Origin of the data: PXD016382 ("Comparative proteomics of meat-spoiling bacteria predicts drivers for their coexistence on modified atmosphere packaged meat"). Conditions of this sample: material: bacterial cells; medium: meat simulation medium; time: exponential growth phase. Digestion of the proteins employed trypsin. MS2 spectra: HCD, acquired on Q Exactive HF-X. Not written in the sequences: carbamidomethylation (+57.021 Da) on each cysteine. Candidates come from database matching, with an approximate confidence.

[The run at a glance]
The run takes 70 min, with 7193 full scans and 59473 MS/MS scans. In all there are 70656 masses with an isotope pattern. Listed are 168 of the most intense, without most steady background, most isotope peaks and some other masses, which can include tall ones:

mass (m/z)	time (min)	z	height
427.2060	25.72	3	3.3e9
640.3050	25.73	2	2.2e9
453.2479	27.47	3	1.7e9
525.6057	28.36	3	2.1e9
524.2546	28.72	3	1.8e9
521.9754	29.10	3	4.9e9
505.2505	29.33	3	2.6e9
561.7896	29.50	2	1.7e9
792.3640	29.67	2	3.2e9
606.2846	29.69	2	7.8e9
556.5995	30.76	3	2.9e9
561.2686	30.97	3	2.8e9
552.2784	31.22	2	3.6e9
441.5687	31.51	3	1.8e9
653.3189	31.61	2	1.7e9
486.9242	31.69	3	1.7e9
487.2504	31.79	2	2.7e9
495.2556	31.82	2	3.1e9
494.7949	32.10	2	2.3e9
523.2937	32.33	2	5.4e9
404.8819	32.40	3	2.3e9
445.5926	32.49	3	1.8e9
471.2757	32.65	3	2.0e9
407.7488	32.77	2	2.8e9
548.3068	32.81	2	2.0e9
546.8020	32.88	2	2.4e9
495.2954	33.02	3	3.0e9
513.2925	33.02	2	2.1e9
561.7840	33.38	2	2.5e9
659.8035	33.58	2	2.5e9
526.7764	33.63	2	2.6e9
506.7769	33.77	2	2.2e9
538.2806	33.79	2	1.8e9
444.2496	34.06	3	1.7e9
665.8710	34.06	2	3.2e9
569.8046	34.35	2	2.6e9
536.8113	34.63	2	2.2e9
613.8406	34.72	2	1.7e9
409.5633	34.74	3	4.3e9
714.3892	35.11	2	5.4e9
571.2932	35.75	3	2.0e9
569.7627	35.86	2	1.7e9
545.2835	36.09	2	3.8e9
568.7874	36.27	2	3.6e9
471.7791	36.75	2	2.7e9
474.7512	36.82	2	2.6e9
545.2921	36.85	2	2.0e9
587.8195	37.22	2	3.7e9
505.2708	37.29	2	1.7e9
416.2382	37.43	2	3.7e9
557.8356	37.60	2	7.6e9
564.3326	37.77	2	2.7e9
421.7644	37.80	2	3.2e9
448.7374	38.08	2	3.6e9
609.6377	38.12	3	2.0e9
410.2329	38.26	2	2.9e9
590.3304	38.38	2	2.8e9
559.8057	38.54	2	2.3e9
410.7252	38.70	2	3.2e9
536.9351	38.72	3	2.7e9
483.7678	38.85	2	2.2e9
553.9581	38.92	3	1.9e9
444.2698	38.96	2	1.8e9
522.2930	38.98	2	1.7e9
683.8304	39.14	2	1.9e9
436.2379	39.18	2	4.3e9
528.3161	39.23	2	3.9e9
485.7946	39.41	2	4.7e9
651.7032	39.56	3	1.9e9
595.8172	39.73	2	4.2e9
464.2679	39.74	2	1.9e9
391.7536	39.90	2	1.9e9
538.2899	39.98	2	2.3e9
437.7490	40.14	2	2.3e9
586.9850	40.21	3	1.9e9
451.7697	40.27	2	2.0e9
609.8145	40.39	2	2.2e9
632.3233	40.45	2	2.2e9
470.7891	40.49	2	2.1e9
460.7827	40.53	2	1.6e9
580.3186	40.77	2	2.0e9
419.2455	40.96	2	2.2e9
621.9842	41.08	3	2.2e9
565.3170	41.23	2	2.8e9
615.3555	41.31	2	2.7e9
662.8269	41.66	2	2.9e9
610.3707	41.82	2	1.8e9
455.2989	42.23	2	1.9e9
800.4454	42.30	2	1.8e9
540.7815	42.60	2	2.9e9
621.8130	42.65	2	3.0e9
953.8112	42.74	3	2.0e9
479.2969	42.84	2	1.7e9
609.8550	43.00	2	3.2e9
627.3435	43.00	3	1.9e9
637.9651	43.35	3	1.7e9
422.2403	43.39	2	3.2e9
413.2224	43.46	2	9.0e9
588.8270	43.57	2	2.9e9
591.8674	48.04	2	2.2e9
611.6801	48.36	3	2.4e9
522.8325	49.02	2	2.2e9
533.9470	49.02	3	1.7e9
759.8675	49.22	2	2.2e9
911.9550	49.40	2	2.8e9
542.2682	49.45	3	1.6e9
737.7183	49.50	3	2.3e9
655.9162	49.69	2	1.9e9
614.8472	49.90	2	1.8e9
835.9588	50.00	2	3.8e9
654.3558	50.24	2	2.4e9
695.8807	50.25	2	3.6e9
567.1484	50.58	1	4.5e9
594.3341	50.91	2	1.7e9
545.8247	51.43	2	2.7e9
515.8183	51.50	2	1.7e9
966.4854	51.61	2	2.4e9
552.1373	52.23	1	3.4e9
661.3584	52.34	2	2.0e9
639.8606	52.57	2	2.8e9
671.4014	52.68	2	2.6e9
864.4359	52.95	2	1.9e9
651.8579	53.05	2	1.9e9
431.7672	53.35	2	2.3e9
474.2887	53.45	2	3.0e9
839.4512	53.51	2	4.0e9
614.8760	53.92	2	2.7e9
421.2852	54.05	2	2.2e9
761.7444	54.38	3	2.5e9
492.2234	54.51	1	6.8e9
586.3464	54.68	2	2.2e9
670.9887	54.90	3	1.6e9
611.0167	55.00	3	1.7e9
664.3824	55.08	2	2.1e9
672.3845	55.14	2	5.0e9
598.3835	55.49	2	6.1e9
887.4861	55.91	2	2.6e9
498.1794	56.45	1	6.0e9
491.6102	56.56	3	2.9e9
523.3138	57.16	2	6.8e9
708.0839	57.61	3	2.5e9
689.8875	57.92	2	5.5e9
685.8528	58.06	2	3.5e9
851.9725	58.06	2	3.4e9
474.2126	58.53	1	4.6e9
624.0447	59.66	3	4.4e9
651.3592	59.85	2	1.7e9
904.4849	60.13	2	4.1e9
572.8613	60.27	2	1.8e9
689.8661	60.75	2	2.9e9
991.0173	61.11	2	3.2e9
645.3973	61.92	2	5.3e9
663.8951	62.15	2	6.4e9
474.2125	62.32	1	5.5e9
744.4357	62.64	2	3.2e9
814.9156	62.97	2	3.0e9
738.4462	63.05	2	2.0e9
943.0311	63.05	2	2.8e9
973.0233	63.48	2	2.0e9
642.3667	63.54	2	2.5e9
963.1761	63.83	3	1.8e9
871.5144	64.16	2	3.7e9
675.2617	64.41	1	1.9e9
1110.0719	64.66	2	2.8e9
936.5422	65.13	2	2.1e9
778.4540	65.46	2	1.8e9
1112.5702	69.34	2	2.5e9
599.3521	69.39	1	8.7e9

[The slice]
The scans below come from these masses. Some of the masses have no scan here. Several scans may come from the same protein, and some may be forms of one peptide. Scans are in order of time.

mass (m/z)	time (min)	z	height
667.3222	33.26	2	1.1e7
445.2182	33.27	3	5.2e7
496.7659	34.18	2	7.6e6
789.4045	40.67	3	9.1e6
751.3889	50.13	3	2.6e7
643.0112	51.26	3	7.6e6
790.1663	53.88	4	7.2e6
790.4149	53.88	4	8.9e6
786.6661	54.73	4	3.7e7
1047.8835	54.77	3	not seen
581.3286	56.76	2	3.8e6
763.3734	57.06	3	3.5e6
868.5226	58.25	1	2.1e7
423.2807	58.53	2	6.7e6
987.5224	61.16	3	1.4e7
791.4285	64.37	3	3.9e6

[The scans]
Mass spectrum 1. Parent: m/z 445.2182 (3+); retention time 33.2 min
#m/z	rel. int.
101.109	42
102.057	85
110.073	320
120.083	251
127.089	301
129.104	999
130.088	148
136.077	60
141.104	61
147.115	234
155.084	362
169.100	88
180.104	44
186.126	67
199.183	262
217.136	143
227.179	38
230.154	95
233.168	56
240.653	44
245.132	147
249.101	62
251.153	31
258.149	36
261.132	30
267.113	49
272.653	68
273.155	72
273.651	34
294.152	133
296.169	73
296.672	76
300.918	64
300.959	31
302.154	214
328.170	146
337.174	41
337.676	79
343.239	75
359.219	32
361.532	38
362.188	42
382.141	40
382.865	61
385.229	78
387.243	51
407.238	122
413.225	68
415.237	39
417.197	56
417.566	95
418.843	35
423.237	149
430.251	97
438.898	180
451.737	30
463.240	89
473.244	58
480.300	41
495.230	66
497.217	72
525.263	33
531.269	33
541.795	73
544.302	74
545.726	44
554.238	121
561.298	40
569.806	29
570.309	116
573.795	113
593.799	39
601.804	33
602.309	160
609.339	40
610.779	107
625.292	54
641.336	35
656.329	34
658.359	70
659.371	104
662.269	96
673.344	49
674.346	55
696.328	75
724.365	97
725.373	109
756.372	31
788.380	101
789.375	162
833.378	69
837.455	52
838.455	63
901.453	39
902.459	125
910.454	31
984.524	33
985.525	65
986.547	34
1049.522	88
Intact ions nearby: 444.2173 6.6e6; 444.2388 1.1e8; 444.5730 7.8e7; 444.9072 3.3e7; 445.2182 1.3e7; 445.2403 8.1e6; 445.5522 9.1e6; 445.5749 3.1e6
Candidate: LLNCHASDFEK, very strong, 99%
Fragment matches: imm(K) at 101.11 | imm(E) at 102.06 | imm(H) at 110.07 | imm(F) at 120.08 | y1-H2O at 129.10 | y1-NH3 at 130.09 | y1 at 147.12 | a2 at 199.18 | b2 at 227.18 | y2-H2O at 258.15 | y7^2+ at 417.20 | y3 at 423.24 | y8^2+ at 497.22 | y9-NH3^2+ at 545.73 | y9^2+ at 554.24 | y10^2+ at 610.78 | y5 at 625.29 | y6 at 696.33 | y7 at 833.38
Likely interfering peptide: KGPFIDEHLM[Oxidation]K/3 at m/z 444.24, with b2 at 186.13 | y2 at 294.15 | y3 at 407.24 | b4 at 430.25 | y4 at 544.30 | y5 at 673.34 | y7 at 901.45

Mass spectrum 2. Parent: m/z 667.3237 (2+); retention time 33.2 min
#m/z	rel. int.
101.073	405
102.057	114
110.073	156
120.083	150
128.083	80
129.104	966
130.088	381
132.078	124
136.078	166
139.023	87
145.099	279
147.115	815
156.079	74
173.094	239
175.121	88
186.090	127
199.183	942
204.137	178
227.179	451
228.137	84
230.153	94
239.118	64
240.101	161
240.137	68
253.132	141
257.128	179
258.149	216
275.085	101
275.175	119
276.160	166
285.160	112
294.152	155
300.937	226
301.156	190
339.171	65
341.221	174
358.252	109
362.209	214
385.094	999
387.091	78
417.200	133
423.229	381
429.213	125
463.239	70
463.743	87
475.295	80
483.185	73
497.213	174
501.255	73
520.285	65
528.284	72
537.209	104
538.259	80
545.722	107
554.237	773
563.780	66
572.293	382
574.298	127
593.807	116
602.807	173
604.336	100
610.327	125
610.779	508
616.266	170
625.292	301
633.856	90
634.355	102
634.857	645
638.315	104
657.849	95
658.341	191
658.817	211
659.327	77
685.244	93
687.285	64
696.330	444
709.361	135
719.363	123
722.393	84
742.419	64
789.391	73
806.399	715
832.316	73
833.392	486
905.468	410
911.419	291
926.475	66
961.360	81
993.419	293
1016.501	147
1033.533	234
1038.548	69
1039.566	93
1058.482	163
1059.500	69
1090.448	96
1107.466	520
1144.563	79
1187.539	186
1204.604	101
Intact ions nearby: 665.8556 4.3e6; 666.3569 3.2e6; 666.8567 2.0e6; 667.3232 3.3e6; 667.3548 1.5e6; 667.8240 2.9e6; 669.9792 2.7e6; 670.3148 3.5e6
The same neutral mass as scan 1, in a different charge state and at about the same time. The peaks in common include scan 1's y3, y5, y6, y7, y7^2+, y8^2+, y9^2+ and y10^2+.
Candidate: LLNCHASDFEK, very strong, 99%
Fragment matches: imm(E) at 102.06 | imm(H) at 110.07 | imm(F) at 120.08 | y1-H2O at 129.10 | y1-NH3 at 130.09 | y1 at 147.12 | a2 at 199.18 | b2 at 227.18 | LN internal at 228.14 | y2-H2O at 258.15 | NC internal at 275.09 | y2 at 276.16 | b3 at 341.22 | y7^2+ at 417.20 | y3 at 423.23 | NCHA internal at 483.19 | y8^2+ at 497.21 | b4 at 501.26 | y4 at 538.26 | y9-NH3^2+ at 545.72 | y9^2+ at 554.24 | y10^2+ at 610.78 | y5 at 625.29 | b5 at 638.32 | prec-NH3^2+ at 658.82 | y6 at 696.33 | b6 at 709.36 | y7 at 833.39 | b8 at 911.42 | y8 at 993.42 | b9 at 1058.48 | y9-NH3 at 1090.45 | y9 at 1107.47 | b10 at 1187.54

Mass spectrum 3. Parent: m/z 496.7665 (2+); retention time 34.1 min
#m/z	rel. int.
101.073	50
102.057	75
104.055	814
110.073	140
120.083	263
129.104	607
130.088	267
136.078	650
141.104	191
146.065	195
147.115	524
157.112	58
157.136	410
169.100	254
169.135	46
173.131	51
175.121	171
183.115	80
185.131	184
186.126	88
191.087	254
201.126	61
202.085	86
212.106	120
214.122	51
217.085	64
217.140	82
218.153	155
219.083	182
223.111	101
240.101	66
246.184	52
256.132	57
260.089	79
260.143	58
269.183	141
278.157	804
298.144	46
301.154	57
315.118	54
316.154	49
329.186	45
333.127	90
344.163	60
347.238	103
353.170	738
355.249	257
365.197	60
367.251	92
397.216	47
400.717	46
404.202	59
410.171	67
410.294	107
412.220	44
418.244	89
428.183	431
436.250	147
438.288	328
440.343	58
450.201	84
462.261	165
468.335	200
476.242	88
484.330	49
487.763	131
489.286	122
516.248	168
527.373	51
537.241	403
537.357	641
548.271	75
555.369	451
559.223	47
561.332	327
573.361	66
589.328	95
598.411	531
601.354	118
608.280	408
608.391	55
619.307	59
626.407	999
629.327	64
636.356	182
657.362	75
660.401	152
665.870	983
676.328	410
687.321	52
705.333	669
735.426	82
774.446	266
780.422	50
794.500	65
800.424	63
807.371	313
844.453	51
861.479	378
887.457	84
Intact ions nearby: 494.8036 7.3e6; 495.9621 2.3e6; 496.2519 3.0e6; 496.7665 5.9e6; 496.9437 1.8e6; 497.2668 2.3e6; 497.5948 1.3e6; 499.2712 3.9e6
Candidate: MSNVVDTVK, very strong, 99%
Fragment matches: imm(M) at 104.06 | y1-H2O at 129.10 | y1-NH3 at 130.09 | y1 at 147.12 | a2 at 191.09 | b2 at 219.08 | y2 at 246.18 | b3-H2O at 315.12 | b3 at 333.13 | y4 at 462.26 | prec-H2O^2+ at 487.76 | y5 at 561.33 | y6 at 660.40 | y7 at 774.45 | y8-NH3 at 844.45 | y8 at 861.48

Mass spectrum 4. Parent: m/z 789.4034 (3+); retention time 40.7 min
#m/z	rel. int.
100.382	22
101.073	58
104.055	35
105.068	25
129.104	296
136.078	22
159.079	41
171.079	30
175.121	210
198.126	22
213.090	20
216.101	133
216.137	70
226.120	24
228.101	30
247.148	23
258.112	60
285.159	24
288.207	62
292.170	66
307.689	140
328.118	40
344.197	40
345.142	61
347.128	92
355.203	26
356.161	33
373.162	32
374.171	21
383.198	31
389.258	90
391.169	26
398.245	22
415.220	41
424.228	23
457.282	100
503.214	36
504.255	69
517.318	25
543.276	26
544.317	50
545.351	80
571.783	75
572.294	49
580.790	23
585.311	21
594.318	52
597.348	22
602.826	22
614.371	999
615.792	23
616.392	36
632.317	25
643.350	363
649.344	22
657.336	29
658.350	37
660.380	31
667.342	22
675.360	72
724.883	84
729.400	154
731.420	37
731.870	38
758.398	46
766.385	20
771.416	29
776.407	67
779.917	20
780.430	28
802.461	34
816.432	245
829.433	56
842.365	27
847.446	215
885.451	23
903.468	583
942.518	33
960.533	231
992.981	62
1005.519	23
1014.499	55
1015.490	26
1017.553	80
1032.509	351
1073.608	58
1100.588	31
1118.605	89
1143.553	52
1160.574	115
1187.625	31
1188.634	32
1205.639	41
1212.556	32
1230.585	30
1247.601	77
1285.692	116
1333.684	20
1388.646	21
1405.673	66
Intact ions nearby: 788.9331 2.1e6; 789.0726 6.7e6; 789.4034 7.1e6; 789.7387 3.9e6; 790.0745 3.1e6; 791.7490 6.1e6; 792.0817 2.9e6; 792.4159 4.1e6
Candidate: SKGALSMTAIGTSQESSDPQTIR via the M+1 peak, very strong, 98%
Fragment matches: imm(Q) at 101.07 | imm(M) at 104.06 | GT internal at 159.08 | y1 at 175.12 | b2-H2O at 198.13 | DP internal at 213.09 | SQ internal at 216.10 | b2 at 216.14 | PQ internal at 226.12 | QE internal at 258.11 | y2 at 288.21 | y5^2+ at 307.69 | b4 at 344.20 | SQE internal at 345.14 | GTSQ internal at 374.17 | y3 at 389.26 | SMTA internal at 391.17 | b9-H2O^2+ at 415.22 | b9^2+ at 424.23 | b5 at 457.28 | y4 at 517.32 | b6 at 544.32 | y10-H2O^2+ at 571.78 | y10^2+ at 580.79 | b13-H2O^2+ at 594.32 | y5-NH3 at 597.35 | y5 at 614.37 | y11-NH3^2+ at 615.79 | b14-H2O^2+ at 658.35 | b7 at 675.36 | y6 at 729.40 | b15^2+ at 731.87 | b8-H2O at 758.40 | b16-H2O^2+ at 766.39 | b8 at 776.41 | y7 at 816.43 | b9-H2O at 829.43 | b9 at 847.45 | y8-H2O at 885.45 | y8 at 903.47 | b10-H2O at 942.52 | b10 at 960.53 | y9-H2O at 1014.50 | y9-NH3 at 1015.49 | b11 at 1017.55 | y9 at 1032.51 | b12-H2O at 1100.59 | b12 at 1118.61 | y10-NH3 at 1143.55 | y10 at 1160.57 | b13-H2O at 1187.63 | b13-H2O 13C at 1188.63 | b13 at 1205.64 | y11-NH3 at 1230.59 | y11 at 1247.60 | b14 at 1333.68 | y13-NH3 at 1388.65 | y13 at 1405.67

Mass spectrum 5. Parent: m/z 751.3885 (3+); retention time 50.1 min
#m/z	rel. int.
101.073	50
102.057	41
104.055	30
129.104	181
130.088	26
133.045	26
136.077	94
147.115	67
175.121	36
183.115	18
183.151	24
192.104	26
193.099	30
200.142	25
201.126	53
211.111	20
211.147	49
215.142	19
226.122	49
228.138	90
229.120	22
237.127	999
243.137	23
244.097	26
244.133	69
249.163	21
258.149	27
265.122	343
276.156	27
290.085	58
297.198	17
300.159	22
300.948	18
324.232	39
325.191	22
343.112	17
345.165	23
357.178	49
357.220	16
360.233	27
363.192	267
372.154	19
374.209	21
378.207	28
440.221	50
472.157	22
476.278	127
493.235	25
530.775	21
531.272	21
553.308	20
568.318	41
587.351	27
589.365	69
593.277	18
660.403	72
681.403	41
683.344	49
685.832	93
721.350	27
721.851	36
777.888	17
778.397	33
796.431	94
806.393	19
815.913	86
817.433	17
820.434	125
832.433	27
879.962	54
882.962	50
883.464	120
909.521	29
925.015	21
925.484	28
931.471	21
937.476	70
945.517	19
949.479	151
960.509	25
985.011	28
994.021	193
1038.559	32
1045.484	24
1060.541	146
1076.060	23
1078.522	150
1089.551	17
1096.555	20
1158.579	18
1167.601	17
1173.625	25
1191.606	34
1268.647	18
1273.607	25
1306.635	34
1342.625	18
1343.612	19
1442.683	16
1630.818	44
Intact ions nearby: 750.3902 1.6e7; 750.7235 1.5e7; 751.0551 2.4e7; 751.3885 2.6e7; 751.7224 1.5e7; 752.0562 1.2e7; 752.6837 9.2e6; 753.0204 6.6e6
Candidate: TYIDKPGGIDIEECALISEK via the M+1 peak, very strong, 99%
Fragment matches: imm(E) at 102.06 | y1-H2O at 129.10 | y1-NH3 at 130.09 | imm(C(cam)) at 133.05 | imm(Y) at 136.08 | y1 at 147.12 | IS-H2O internal at 183.12 | IS internal at 201.13 | IE-CO internal at 215.14 | GGI internal at 228.14 | ID internal at 229.12 | a2 at 237.13 | IE internal at 243.14 | DK internal at 244.13 | y2-H2O at 258.15 | b2 at 265.12 | y2 at 276.16 | EC internal at 290.09 | PGGI internal at 325.19 | CAL internal at 345.17 | IDK internal at 357.22 | y3 at 363.19 | b3 at 378.21 | PGGID internal at 440.22 | y4 at 476.28 | b4 at 493.24 | b10^2+ at 530.78 | b10^2+ 13C at 531.27 | PGGIDI internal at 553.31 | y5 at 589.37 | y6 at 660.40 | y15^2+ at 815.91 | y7 at 820.43 | b8 at 832.43 | y16^2+ at 879.96 | y8-H2O at 931.47 | y17^2+ at 937.48 | b9 at 945.52 | y8 at 949.48 | y18-H2O^2+ at 985.01 | y18^2+ at 994.02 | b10 at 1060.54 | y9 at 1078.52 | b11 at 1173.63 | y10 at 1191.61 | y11 at 1306.64 | y15 at 1630.82

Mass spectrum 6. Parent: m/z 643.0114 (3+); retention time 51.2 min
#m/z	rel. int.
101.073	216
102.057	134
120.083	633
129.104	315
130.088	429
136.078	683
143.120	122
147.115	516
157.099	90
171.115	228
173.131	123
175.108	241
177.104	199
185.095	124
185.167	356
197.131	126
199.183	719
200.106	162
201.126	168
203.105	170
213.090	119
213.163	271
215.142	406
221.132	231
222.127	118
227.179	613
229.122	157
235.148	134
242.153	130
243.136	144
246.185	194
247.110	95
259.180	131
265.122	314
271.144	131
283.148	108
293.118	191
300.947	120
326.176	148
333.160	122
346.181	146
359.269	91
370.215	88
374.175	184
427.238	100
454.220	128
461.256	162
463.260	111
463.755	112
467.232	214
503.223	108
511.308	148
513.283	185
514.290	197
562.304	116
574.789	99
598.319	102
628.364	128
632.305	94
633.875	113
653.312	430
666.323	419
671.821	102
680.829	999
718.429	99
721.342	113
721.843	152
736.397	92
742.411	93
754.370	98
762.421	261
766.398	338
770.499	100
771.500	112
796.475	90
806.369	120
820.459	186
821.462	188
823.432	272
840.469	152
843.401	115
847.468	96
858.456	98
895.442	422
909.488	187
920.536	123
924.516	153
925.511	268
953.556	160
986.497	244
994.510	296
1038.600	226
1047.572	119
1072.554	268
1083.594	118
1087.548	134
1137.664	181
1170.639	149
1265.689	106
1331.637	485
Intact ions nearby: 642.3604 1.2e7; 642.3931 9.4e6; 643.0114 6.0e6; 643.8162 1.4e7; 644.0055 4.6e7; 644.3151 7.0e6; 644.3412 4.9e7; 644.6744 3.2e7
Candidate: ILVAAQPDYLNMHWQK, strong, 90%
Fragment matches: imm(Q) at 101.07 | y1-H2O at 129.10 | y1-NH3 at 130.09 | imm(Y) at 136.08 | y1 at 147.12 | a2 at 199.18 | b2 at 227.18 | VAA internal at 242.15 | AAQ internal at 271.14 | VAAQ internal at 370.22 | y3 at 461.26 | y4 at 598.32 | y10^2+ at 666.32 | y11-H2O^2+ at 721.34 | y11-NH3^2+ at 721.84 | y6 at 843.40 | y10 at 1331.64
Likely interfering peptide: FRVPQNTTYSFDDLVK/3 at m/z 644.01, with y2 at 246.19 | y3 at 359.27 | b5 at 628.36 | y6 at 736.40 | b6 at 742.41 | y7 at 823.43 | y8 at 986.50 | y9 at 1087.55

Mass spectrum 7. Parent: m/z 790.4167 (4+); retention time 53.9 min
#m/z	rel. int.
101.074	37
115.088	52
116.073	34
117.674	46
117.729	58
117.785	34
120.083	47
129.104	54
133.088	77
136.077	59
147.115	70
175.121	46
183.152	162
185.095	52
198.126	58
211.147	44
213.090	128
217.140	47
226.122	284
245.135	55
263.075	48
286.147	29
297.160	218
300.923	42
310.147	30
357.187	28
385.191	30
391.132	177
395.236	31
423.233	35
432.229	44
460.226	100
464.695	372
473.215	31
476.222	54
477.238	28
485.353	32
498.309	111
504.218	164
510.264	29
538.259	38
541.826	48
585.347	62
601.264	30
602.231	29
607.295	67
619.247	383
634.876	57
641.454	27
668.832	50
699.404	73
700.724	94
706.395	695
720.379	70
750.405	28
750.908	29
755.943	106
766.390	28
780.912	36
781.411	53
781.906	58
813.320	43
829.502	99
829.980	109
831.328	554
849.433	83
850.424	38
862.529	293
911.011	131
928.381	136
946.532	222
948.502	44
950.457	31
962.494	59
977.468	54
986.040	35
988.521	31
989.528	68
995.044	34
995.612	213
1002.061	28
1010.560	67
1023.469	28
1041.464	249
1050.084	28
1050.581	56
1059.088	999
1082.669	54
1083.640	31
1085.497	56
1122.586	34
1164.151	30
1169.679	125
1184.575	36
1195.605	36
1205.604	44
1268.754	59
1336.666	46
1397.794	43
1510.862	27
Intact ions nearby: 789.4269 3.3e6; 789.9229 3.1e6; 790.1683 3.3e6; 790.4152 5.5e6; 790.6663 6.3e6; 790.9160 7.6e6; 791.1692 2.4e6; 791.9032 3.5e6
Candidate: M[Oxidation]DQIDPDPIPQAYFLEVSSPGAERPLKK via the M+1 peak, very strong, 99%
Fragment matches: imm(Q) at 101.07 | imm(F) at 120.08 | y1-H2O at 129.10 | imm(Y) at 136.08 | y1 at 147.12 | PI-CO internal at 183.15 | SP internal at 185.10 | PQ-CO internal at 198.13 | PI internal at 211.15 | DP internal at 213.09 | PQ internal at 226.12 | b2 at 263.08 | PQA internal at 297.16 | b3 at 391.13 | PQAY internal at 460.23 | a4 at 476.22 | y4 at 485.35 | y9^2+ at 498.31 | b4 at 504.22 | y10^2+ at 541.83 | y11^2+ at 585.35 | PQAYF internal at 607.30 | b5 at 619.25 | y12^2+ at 634.88 | y5 at 641.45 | y13^2+ at 699.40 | y19^3+ at 706.40 | PQAYFL internal at 720.38 | y14^2+ at 755.94 | b7-H2O at 813.32 | b7 at 831.33 | y16^2+ at 911.01 | b8 at 928.38 | y17^2+ at 946.53 | b9-CH4SO at 977.47 | y9 at 995.61 | y18^2+ at 1010.56 | b9-H2O at 1023.47 | b9 at 1041.46 | y19-H2O^2+ at 1050.08 | y19-NH3^2+ at 1050.58 | y19^2+ at 1059.09 | y21^2+ at 1164.15 | y11 at 1169.68 | y12 at 1268.75 | y13 at 1397.79 | y14 at 1510.86

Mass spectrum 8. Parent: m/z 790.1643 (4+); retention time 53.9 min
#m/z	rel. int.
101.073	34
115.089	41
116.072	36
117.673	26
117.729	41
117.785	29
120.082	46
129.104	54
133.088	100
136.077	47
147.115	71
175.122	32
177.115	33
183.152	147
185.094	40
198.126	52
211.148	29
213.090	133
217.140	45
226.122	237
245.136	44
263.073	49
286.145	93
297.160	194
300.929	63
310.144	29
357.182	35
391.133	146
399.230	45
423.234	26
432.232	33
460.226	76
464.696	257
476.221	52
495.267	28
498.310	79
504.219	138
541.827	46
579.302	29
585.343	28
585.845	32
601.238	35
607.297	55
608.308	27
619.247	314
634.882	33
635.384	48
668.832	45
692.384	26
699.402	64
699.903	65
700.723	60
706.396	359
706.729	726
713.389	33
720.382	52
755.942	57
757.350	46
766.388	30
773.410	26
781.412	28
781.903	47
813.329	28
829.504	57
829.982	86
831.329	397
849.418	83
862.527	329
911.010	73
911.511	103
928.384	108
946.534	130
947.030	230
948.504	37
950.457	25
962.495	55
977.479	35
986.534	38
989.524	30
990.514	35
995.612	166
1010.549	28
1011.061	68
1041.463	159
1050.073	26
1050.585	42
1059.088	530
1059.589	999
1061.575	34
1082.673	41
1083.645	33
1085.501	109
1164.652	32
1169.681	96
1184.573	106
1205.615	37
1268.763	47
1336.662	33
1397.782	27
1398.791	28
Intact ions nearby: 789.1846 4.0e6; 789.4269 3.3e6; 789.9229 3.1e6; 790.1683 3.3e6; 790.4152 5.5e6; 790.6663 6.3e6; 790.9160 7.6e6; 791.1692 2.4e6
Candidate: M[Oxidation]DQIDPDPIPQAYFLEVSSPGAERPLKK, very strong, 99%
Fragment matches: imm(Q) at 101.07 | imm(F) at 120.08 | y1-H2O at 129.10 | imm(Y) at 136.08 | y1 at 147.12 | PGA internal at 226.12 | b2 at 263.07 | PQA internal at 297.16 | PDP internal at 310.14 | DQI internal at 357.18 | b3 at 391.13 | PQAY internal at 460.23 | a4 at 476.22 | AYFL internal at 495.27 | y9^2+ at 498.31 | b4 at 504.22 | y10^2+ at 541.83 | y11^2+ at 585.34 | y11^2+ 13C at 585.85 | b5-H2O at 601.24 | PQAYF internal at 607.30 | b5 at 619.25 | y12^2+ at 634.88 | y12^2+ 13C at 635.38 | y13^2+ at 699.40 | y13^2+ 13C at 699.90 | y19^3+ at 706.40 | y19^3+ 13C at 706.73 | PQAYFL internal at 720.38 | y14^2+ at 755.94 | b7 at 831.33 | y16^2+ at 911.01 | y16^2+ 13C at 911.51 | b8 at 928.38 | y17^2+ at 946.53 | y17^2+ 13C at 947.03 | y9 at 995.61 | b9 at 1041.46 | y19-H2O^2+ at 1050.07 | y19^2+ at 1059.09 | y19^2+ 13C at 1059.59 | y11 at 1169.68 | y13 at 1397.78 | y13 13C at 1398.79

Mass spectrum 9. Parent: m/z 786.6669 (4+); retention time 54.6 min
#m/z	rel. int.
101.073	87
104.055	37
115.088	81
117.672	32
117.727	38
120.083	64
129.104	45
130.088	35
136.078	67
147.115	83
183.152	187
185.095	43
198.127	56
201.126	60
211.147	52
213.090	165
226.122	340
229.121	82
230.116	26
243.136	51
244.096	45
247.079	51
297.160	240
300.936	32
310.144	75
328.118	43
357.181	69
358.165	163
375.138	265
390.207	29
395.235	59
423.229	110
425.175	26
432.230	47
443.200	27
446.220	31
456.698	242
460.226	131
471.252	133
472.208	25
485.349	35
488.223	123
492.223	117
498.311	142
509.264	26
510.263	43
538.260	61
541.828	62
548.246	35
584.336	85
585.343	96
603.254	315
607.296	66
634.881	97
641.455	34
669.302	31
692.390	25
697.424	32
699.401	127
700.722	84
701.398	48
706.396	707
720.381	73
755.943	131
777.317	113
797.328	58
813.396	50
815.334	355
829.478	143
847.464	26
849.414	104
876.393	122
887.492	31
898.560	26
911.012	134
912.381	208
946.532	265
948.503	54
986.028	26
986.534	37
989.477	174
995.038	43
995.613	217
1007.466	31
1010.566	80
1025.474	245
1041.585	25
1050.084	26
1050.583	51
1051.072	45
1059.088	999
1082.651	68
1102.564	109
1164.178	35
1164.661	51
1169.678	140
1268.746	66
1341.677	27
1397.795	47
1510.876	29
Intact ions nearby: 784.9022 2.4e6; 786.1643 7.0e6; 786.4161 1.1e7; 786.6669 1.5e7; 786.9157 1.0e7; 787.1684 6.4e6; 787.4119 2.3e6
Candidate: MDQIDPDPIPQAYFLEVSSPGAERPLKK via the M+2 peak, very strong, 99%
Fragment matches: imm(Q) at 101.07 | imm(M) at 104.06 | imm(F) at 120.08 | y1-H2O at 129.10 | y1-NH3 at 130.09 | imm(Y) at 136.08 | y1 at 147.12 | PI-CO internal at 183.15 | SP internal at 185.10 | PQ-CO internal at 198.13 | ID-CO internal at 201.13 | PI internal at 211.15 | DP internal at 213.09 | PQ internal at 226.12 | ID internal at 229.12 | LE internal at 243.14 | DQ internal at 244.10 | b2 at 247.08 | PQA internal at 297.16 | PDP internal at 310.14 | DPD internal at 328.12 | DQI internal at 357.18 | b3 at 375.14 | FLE internal at 390.21 | PDPI internal at 423.23 | DPDP internal at 425.18 | a4 at 460.23 | DQID internal at 472.21 | y4 at 485.35 | b4 at 488.22 | y9^2+ at 498.31 | y10^2+ at 541.83 | y11^2+ at 585.34 | b5 at 603.25 | PQAYF internal at 607.30 | y12^2+ at 634.88 | y5 at 641.46 | y13^2+ at 699.40 | y19^3+ at 706.40 | PQAYFL internal at 720.38 | y14^2+ at 755.94 | b7-H2O at 797.33 | b7 at 815.33 | y15^2+ at 829.48 | y8 at 898.56 | y16^2+ at 911.01 | y17^2+ at 946.53 | y9 at 995.61 | b9-H2O at 1007.47 | y18^2+ at 1010.57 | b9 at 1025.47 | y19-H2O^2+ at 1050.08 | y19-NH3^2+ at 1050.58 | y19^2+ at 1059.09 | y10 at 1082.65 | y11 at 1169.68 | y12 at 1268.75 | y13 at 1397.80 | y14 at 1510.88

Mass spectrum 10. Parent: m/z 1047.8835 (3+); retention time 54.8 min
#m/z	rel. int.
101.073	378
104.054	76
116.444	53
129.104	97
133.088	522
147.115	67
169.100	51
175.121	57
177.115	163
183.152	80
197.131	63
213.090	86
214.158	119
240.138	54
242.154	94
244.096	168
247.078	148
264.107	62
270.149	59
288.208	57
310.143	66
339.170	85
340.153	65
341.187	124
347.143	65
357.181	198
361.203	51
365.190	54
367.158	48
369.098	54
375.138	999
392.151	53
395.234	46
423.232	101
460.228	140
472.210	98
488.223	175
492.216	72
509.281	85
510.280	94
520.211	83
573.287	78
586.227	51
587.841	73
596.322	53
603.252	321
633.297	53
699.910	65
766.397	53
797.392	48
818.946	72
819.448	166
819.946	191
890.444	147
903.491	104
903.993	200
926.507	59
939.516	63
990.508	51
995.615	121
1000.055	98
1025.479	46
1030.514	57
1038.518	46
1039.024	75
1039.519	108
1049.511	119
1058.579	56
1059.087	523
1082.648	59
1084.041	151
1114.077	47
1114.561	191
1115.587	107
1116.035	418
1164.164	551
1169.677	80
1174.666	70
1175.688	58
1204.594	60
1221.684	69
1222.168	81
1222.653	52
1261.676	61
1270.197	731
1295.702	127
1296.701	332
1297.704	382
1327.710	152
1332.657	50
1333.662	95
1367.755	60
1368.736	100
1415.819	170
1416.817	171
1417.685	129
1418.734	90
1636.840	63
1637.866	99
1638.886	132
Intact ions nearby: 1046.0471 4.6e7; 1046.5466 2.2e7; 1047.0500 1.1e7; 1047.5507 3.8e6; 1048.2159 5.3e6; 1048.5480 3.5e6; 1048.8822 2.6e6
Against scan 8, the neutral mass is about 16.00 Da lighter. Shared peaks include that scan's y1, y9, y11 and y19^2+. Shifted by that mass: that scan's b2 to 247.08, b3 to 375.14, b4 to 488.22, b5 to 603.25, b9 to 1025.48.
Candidate: MDQIDPDPIPQAYFLEVSSPGAERPLKK, strong, 90%
Fragment matches: imm(Q) at 101.07 | imm(M) at 104.05 | y1-H2O at 129.10 | y1 at 147.12 | b2 at 247.08 | PDP internal at 310.14 | a3 at 347.14 | DQI internal at 357.18 | b3 at 375.14 | PDPI internal at 423.23 | a4 at 460.23 | DQID internal at 472.21 | b4 at 488.22 | b5-NH3 at 586.23 | b5 at 603.25 | y9 at 995.62 | b9 at 1025.48 | y19^2+ at 1059.09 | y10 at 1082.65 | y21^2+ at 1164.16 | y11 at 1169.68 | y23-NH3^2+ at 1261.68 | y23^2+ at 1270.20 | y24^2+ at 1327.71

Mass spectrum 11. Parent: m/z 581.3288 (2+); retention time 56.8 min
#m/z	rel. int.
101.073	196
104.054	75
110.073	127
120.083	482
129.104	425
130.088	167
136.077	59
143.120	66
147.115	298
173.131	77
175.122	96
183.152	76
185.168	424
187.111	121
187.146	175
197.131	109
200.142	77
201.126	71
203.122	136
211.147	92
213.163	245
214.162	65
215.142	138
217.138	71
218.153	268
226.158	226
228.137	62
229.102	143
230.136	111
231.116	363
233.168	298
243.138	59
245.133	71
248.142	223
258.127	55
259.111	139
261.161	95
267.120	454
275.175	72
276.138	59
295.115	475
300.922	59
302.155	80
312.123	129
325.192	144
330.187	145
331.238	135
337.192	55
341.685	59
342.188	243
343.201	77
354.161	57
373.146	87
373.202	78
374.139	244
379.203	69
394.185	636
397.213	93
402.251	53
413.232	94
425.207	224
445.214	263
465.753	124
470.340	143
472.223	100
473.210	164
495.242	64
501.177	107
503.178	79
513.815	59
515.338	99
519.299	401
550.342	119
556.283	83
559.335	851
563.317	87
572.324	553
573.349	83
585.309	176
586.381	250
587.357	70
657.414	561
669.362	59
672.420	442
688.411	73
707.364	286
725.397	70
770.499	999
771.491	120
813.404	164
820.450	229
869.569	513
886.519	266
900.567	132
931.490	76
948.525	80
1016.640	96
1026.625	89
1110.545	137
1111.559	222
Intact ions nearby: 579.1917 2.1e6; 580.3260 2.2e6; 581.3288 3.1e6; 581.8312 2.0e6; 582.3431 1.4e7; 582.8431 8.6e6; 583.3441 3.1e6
Candidate: QFDVLPMIAK, very strong, 99%
Fragment matches: a1 at 101.07 | imm(M) at 104.05 | imm(F) at 120.08 | y1-H2O at 129.10 | y1-NH3 at 130.09 | y1 at 147.12 | y2-H2O at 200.14 | y2-NH3 at 201.13 | y2 at 218.15 | a2 at 248.14 | b2-H2O at 258.13 | b2-NH3 at 259.11 | b2 at 276.14 | y3 at 331.24 | LPM internal at 342.19 | b3-NH3 at 374.14 | b4-H2O at 472.22 | b4-NH3 at 473.21 | y5 at 559.34 | prec-H2O^2+ at 572.32 | b5-H2O at 585.31 | y6 at 672.42 | y7 at 771.49 | b7-H2O at 813.40 | y8 at 886.52

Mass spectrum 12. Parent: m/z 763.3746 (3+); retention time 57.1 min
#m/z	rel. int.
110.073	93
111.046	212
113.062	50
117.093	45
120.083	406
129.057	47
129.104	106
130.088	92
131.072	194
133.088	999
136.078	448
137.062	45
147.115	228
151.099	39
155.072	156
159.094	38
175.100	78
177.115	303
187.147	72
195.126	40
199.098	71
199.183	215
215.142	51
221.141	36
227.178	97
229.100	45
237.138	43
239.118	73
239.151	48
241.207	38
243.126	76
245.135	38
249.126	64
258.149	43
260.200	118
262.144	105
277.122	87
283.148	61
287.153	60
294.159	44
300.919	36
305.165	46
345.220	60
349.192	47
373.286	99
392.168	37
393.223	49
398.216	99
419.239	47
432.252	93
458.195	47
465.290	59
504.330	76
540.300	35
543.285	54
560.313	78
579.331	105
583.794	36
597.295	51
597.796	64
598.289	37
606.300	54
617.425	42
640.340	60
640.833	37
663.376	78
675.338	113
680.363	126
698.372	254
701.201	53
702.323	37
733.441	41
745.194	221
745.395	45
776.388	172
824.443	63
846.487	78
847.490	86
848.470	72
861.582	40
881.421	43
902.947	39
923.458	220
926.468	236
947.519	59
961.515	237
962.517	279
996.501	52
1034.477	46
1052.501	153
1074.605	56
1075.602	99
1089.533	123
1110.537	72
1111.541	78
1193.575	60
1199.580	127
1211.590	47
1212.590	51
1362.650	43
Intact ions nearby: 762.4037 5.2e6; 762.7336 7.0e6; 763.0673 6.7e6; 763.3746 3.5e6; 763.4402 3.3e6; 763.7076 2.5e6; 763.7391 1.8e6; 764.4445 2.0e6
Candidate: VHGVFSAPMYFEFTDQGIDK, very strong, 99%
Fragment matches: imm(H) at 110.07 | imm(F) at 120.08 | y1-H2O at 129.10 | y1-NH3 at 130.09 | imm(Y) at 136.08 | y1 at 147.12 | b2 at 237.14 | y2 at 262.14 | b3 at 294.16 | b6-H2O^2+ at 305.17 | PMY internal at 392.17 | b8^2+ at 398.22 | y4 at 432.25 | b5 at 540.30 | y5-NH3 at 543.29 | y5 at 560.31 | y6 at 675.34 | b7-H2O at 680.36 | b7 at 698.37 | y7 at 776.39 | y8 at 923.46 | b9 at 926.47 | y9 at 1052.50 | b10 at 1089.53 | y10 at 1199.58 | y11 at 1362.65

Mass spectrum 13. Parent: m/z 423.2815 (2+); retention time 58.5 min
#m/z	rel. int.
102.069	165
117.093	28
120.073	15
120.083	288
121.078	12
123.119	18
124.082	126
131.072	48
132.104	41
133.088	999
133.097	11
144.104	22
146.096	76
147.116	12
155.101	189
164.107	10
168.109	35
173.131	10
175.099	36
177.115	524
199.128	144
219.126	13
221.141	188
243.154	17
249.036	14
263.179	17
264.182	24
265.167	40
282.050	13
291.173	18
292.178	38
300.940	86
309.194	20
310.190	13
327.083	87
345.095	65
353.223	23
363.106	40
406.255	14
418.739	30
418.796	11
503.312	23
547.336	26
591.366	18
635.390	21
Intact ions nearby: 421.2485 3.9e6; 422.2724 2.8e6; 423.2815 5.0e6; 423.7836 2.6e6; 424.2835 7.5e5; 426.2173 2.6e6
Candidate: no confident match

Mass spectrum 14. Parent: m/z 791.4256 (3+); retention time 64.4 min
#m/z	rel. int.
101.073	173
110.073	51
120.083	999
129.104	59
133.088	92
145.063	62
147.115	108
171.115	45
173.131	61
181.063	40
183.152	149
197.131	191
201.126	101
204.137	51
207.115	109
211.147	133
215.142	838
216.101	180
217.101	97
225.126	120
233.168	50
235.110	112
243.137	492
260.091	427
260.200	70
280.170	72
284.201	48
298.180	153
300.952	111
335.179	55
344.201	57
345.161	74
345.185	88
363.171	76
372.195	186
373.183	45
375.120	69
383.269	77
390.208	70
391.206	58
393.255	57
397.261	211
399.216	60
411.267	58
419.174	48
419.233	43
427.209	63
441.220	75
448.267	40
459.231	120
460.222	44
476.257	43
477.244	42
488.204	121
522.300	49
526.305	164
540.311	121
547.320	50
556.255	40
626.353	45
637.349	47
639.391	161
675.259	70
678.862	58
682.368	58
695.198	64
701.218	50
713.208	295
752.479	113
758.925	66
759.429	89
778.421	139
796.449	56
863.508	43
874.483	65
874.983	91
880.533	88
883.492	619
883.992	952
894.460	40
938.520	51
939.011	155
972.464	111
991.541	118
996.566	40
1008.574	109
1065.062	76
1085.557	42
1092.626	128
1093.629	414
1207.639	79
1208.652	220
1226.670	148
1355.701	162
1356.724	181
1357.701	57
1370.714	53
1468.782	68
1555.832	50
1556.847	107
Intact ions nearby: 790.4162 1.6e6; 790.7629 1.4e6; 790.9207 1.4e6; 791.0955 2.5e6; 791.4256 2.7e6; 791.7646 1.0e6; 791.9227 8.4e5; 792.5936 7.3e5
Candidate: ELFSQ[Deamidated]PLSIEMSQQILEHLK via the M+1 peak, moderate, 80%; else ELFSQPLSIEMSQQILEHLK via the M+2 peak, very weak, 5%
Either deamidation, or the instrument picked a heavier isotope.
Fragment matches (top candidate): imm(Q) at 101.07 | imm(H) at 110.07 | imm(F) at 120.08 | y1-H2O at 129.10 | y1 at 147.12 | LS-CO internal at 173.13 | PL-CO internal at 183.15 | LS internal at 201.13 | FS-CO internal at 207.12 | PL internal at 211.15 | a2 at 215.14 | SQ internal at 216.10 | FS-H2O internal at 217.10 | b2-H2O at 225.13 | FS internal at 235.11 | b2 at 243.14 | y2 at 260.20 | PLS-H2O internal at 280.17 | PLS internal at 298.18 | b3-H2O at 372.20 | b3 at 390.21 | y3 at 397.26 | PLSI internal at 411.27 | b4-H2O at 459.23 | b4 at 477.24 | y4 at 526.31 | PLSIE internal at 540.31 | y5 at 639.39 | y6 at 752.48 | y13^2+ at 778.42 | y7-NH3 at 863.51 | y15-H2O^2+ at 874.48 | y15-NH3^2+ at 874.98 | y7 at 880.53 | y15^2+ at 883.49 | y15^2+ 13C at 883.99 | y16-H2O^2+ at 939.01 | y18^2+ at 1065.06 | y10-H2O at 1208.65 | y10 at 1226.67 | y11 at 1355.70 | y13 at 1555.83 | y13 13C at 1556.85

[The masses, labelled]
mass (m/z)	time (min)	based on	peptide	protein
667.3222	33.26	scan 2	LLNCHASDFEK	PEP phosphonomutase (A0A5F0MV53)
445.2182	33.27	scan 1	LLNCHASDFEK	PEP phosphonomutase (A0A5F0MV53)
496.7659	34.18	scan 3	MSNVVDTVK	rimP
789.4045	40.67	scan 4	SKGALSMTAIGTSQESSDPQTIR via the M+1 peak	PEP phosphonomutase (A0A5F0MV53)
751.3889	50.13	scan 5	TYIDKPGGIDIEECALISEK via the M+1 peak	rimP
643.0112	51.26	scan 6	ILVAAQPDYLNMHWQK	HAD family hydrolase (A0A7Z8CY30)
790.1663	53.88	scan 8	M[Oxidation]DQIDPDPIPQAYFLEVSSPGAERPLKK	rimP
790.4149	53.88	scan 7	M[Oxidation]DQIDPDPIPQAYFLEVSSPGAERPLKK via the M+1 peak	rimP
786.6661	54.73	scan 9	MDQIDPDPIPQAYFLEVSSPGAERPLKK via the M+2 peak	rimP
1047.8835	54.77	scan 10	MDQIDPDPIPQAYFLEVSSPGAERPLKK	rimP
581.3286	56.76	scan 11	QFDVLPMIAK	HAD family hydrolase (A0A7Z8CY30)
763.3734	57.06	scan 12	VHGVFSAPMYFEFTDQGIDK	HAD family hydrolase (A0A7Z8CY30)
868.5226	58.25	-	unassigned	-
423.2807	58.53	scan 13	unassigned	-
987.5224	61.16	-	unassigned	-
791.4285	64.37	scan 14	ELFSQ[Deamidated]PLSIEMSQQILEHLK via the M+1 peak (uncertain)	HAD family hydrolase (A0A7Z8CY30)

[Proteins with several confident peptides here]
- Scans 1, 2 and 4: 2 peptides of PEP phosphonomutase (CKN69_07195, A0A5F0MV53). These scans cover residues 4-14 and 223-245 of its 298 residues.
- Scans 3, 5, 7, 8, 9 and 10: 3 peptides of Ribosome maturation factor RimP (rimP, A0A2R7ZZR7). These scans cover residues 1-9, 39-58 and 63-90 of its 157 residues.
- Scans 6, 11, 12 and 14: 4 peptides of HAD family hydrolase (CKN69_08645, A0A7Z8CY30). These scans cover residues 82-111, 165-180 and 189-208 of its 279 residues.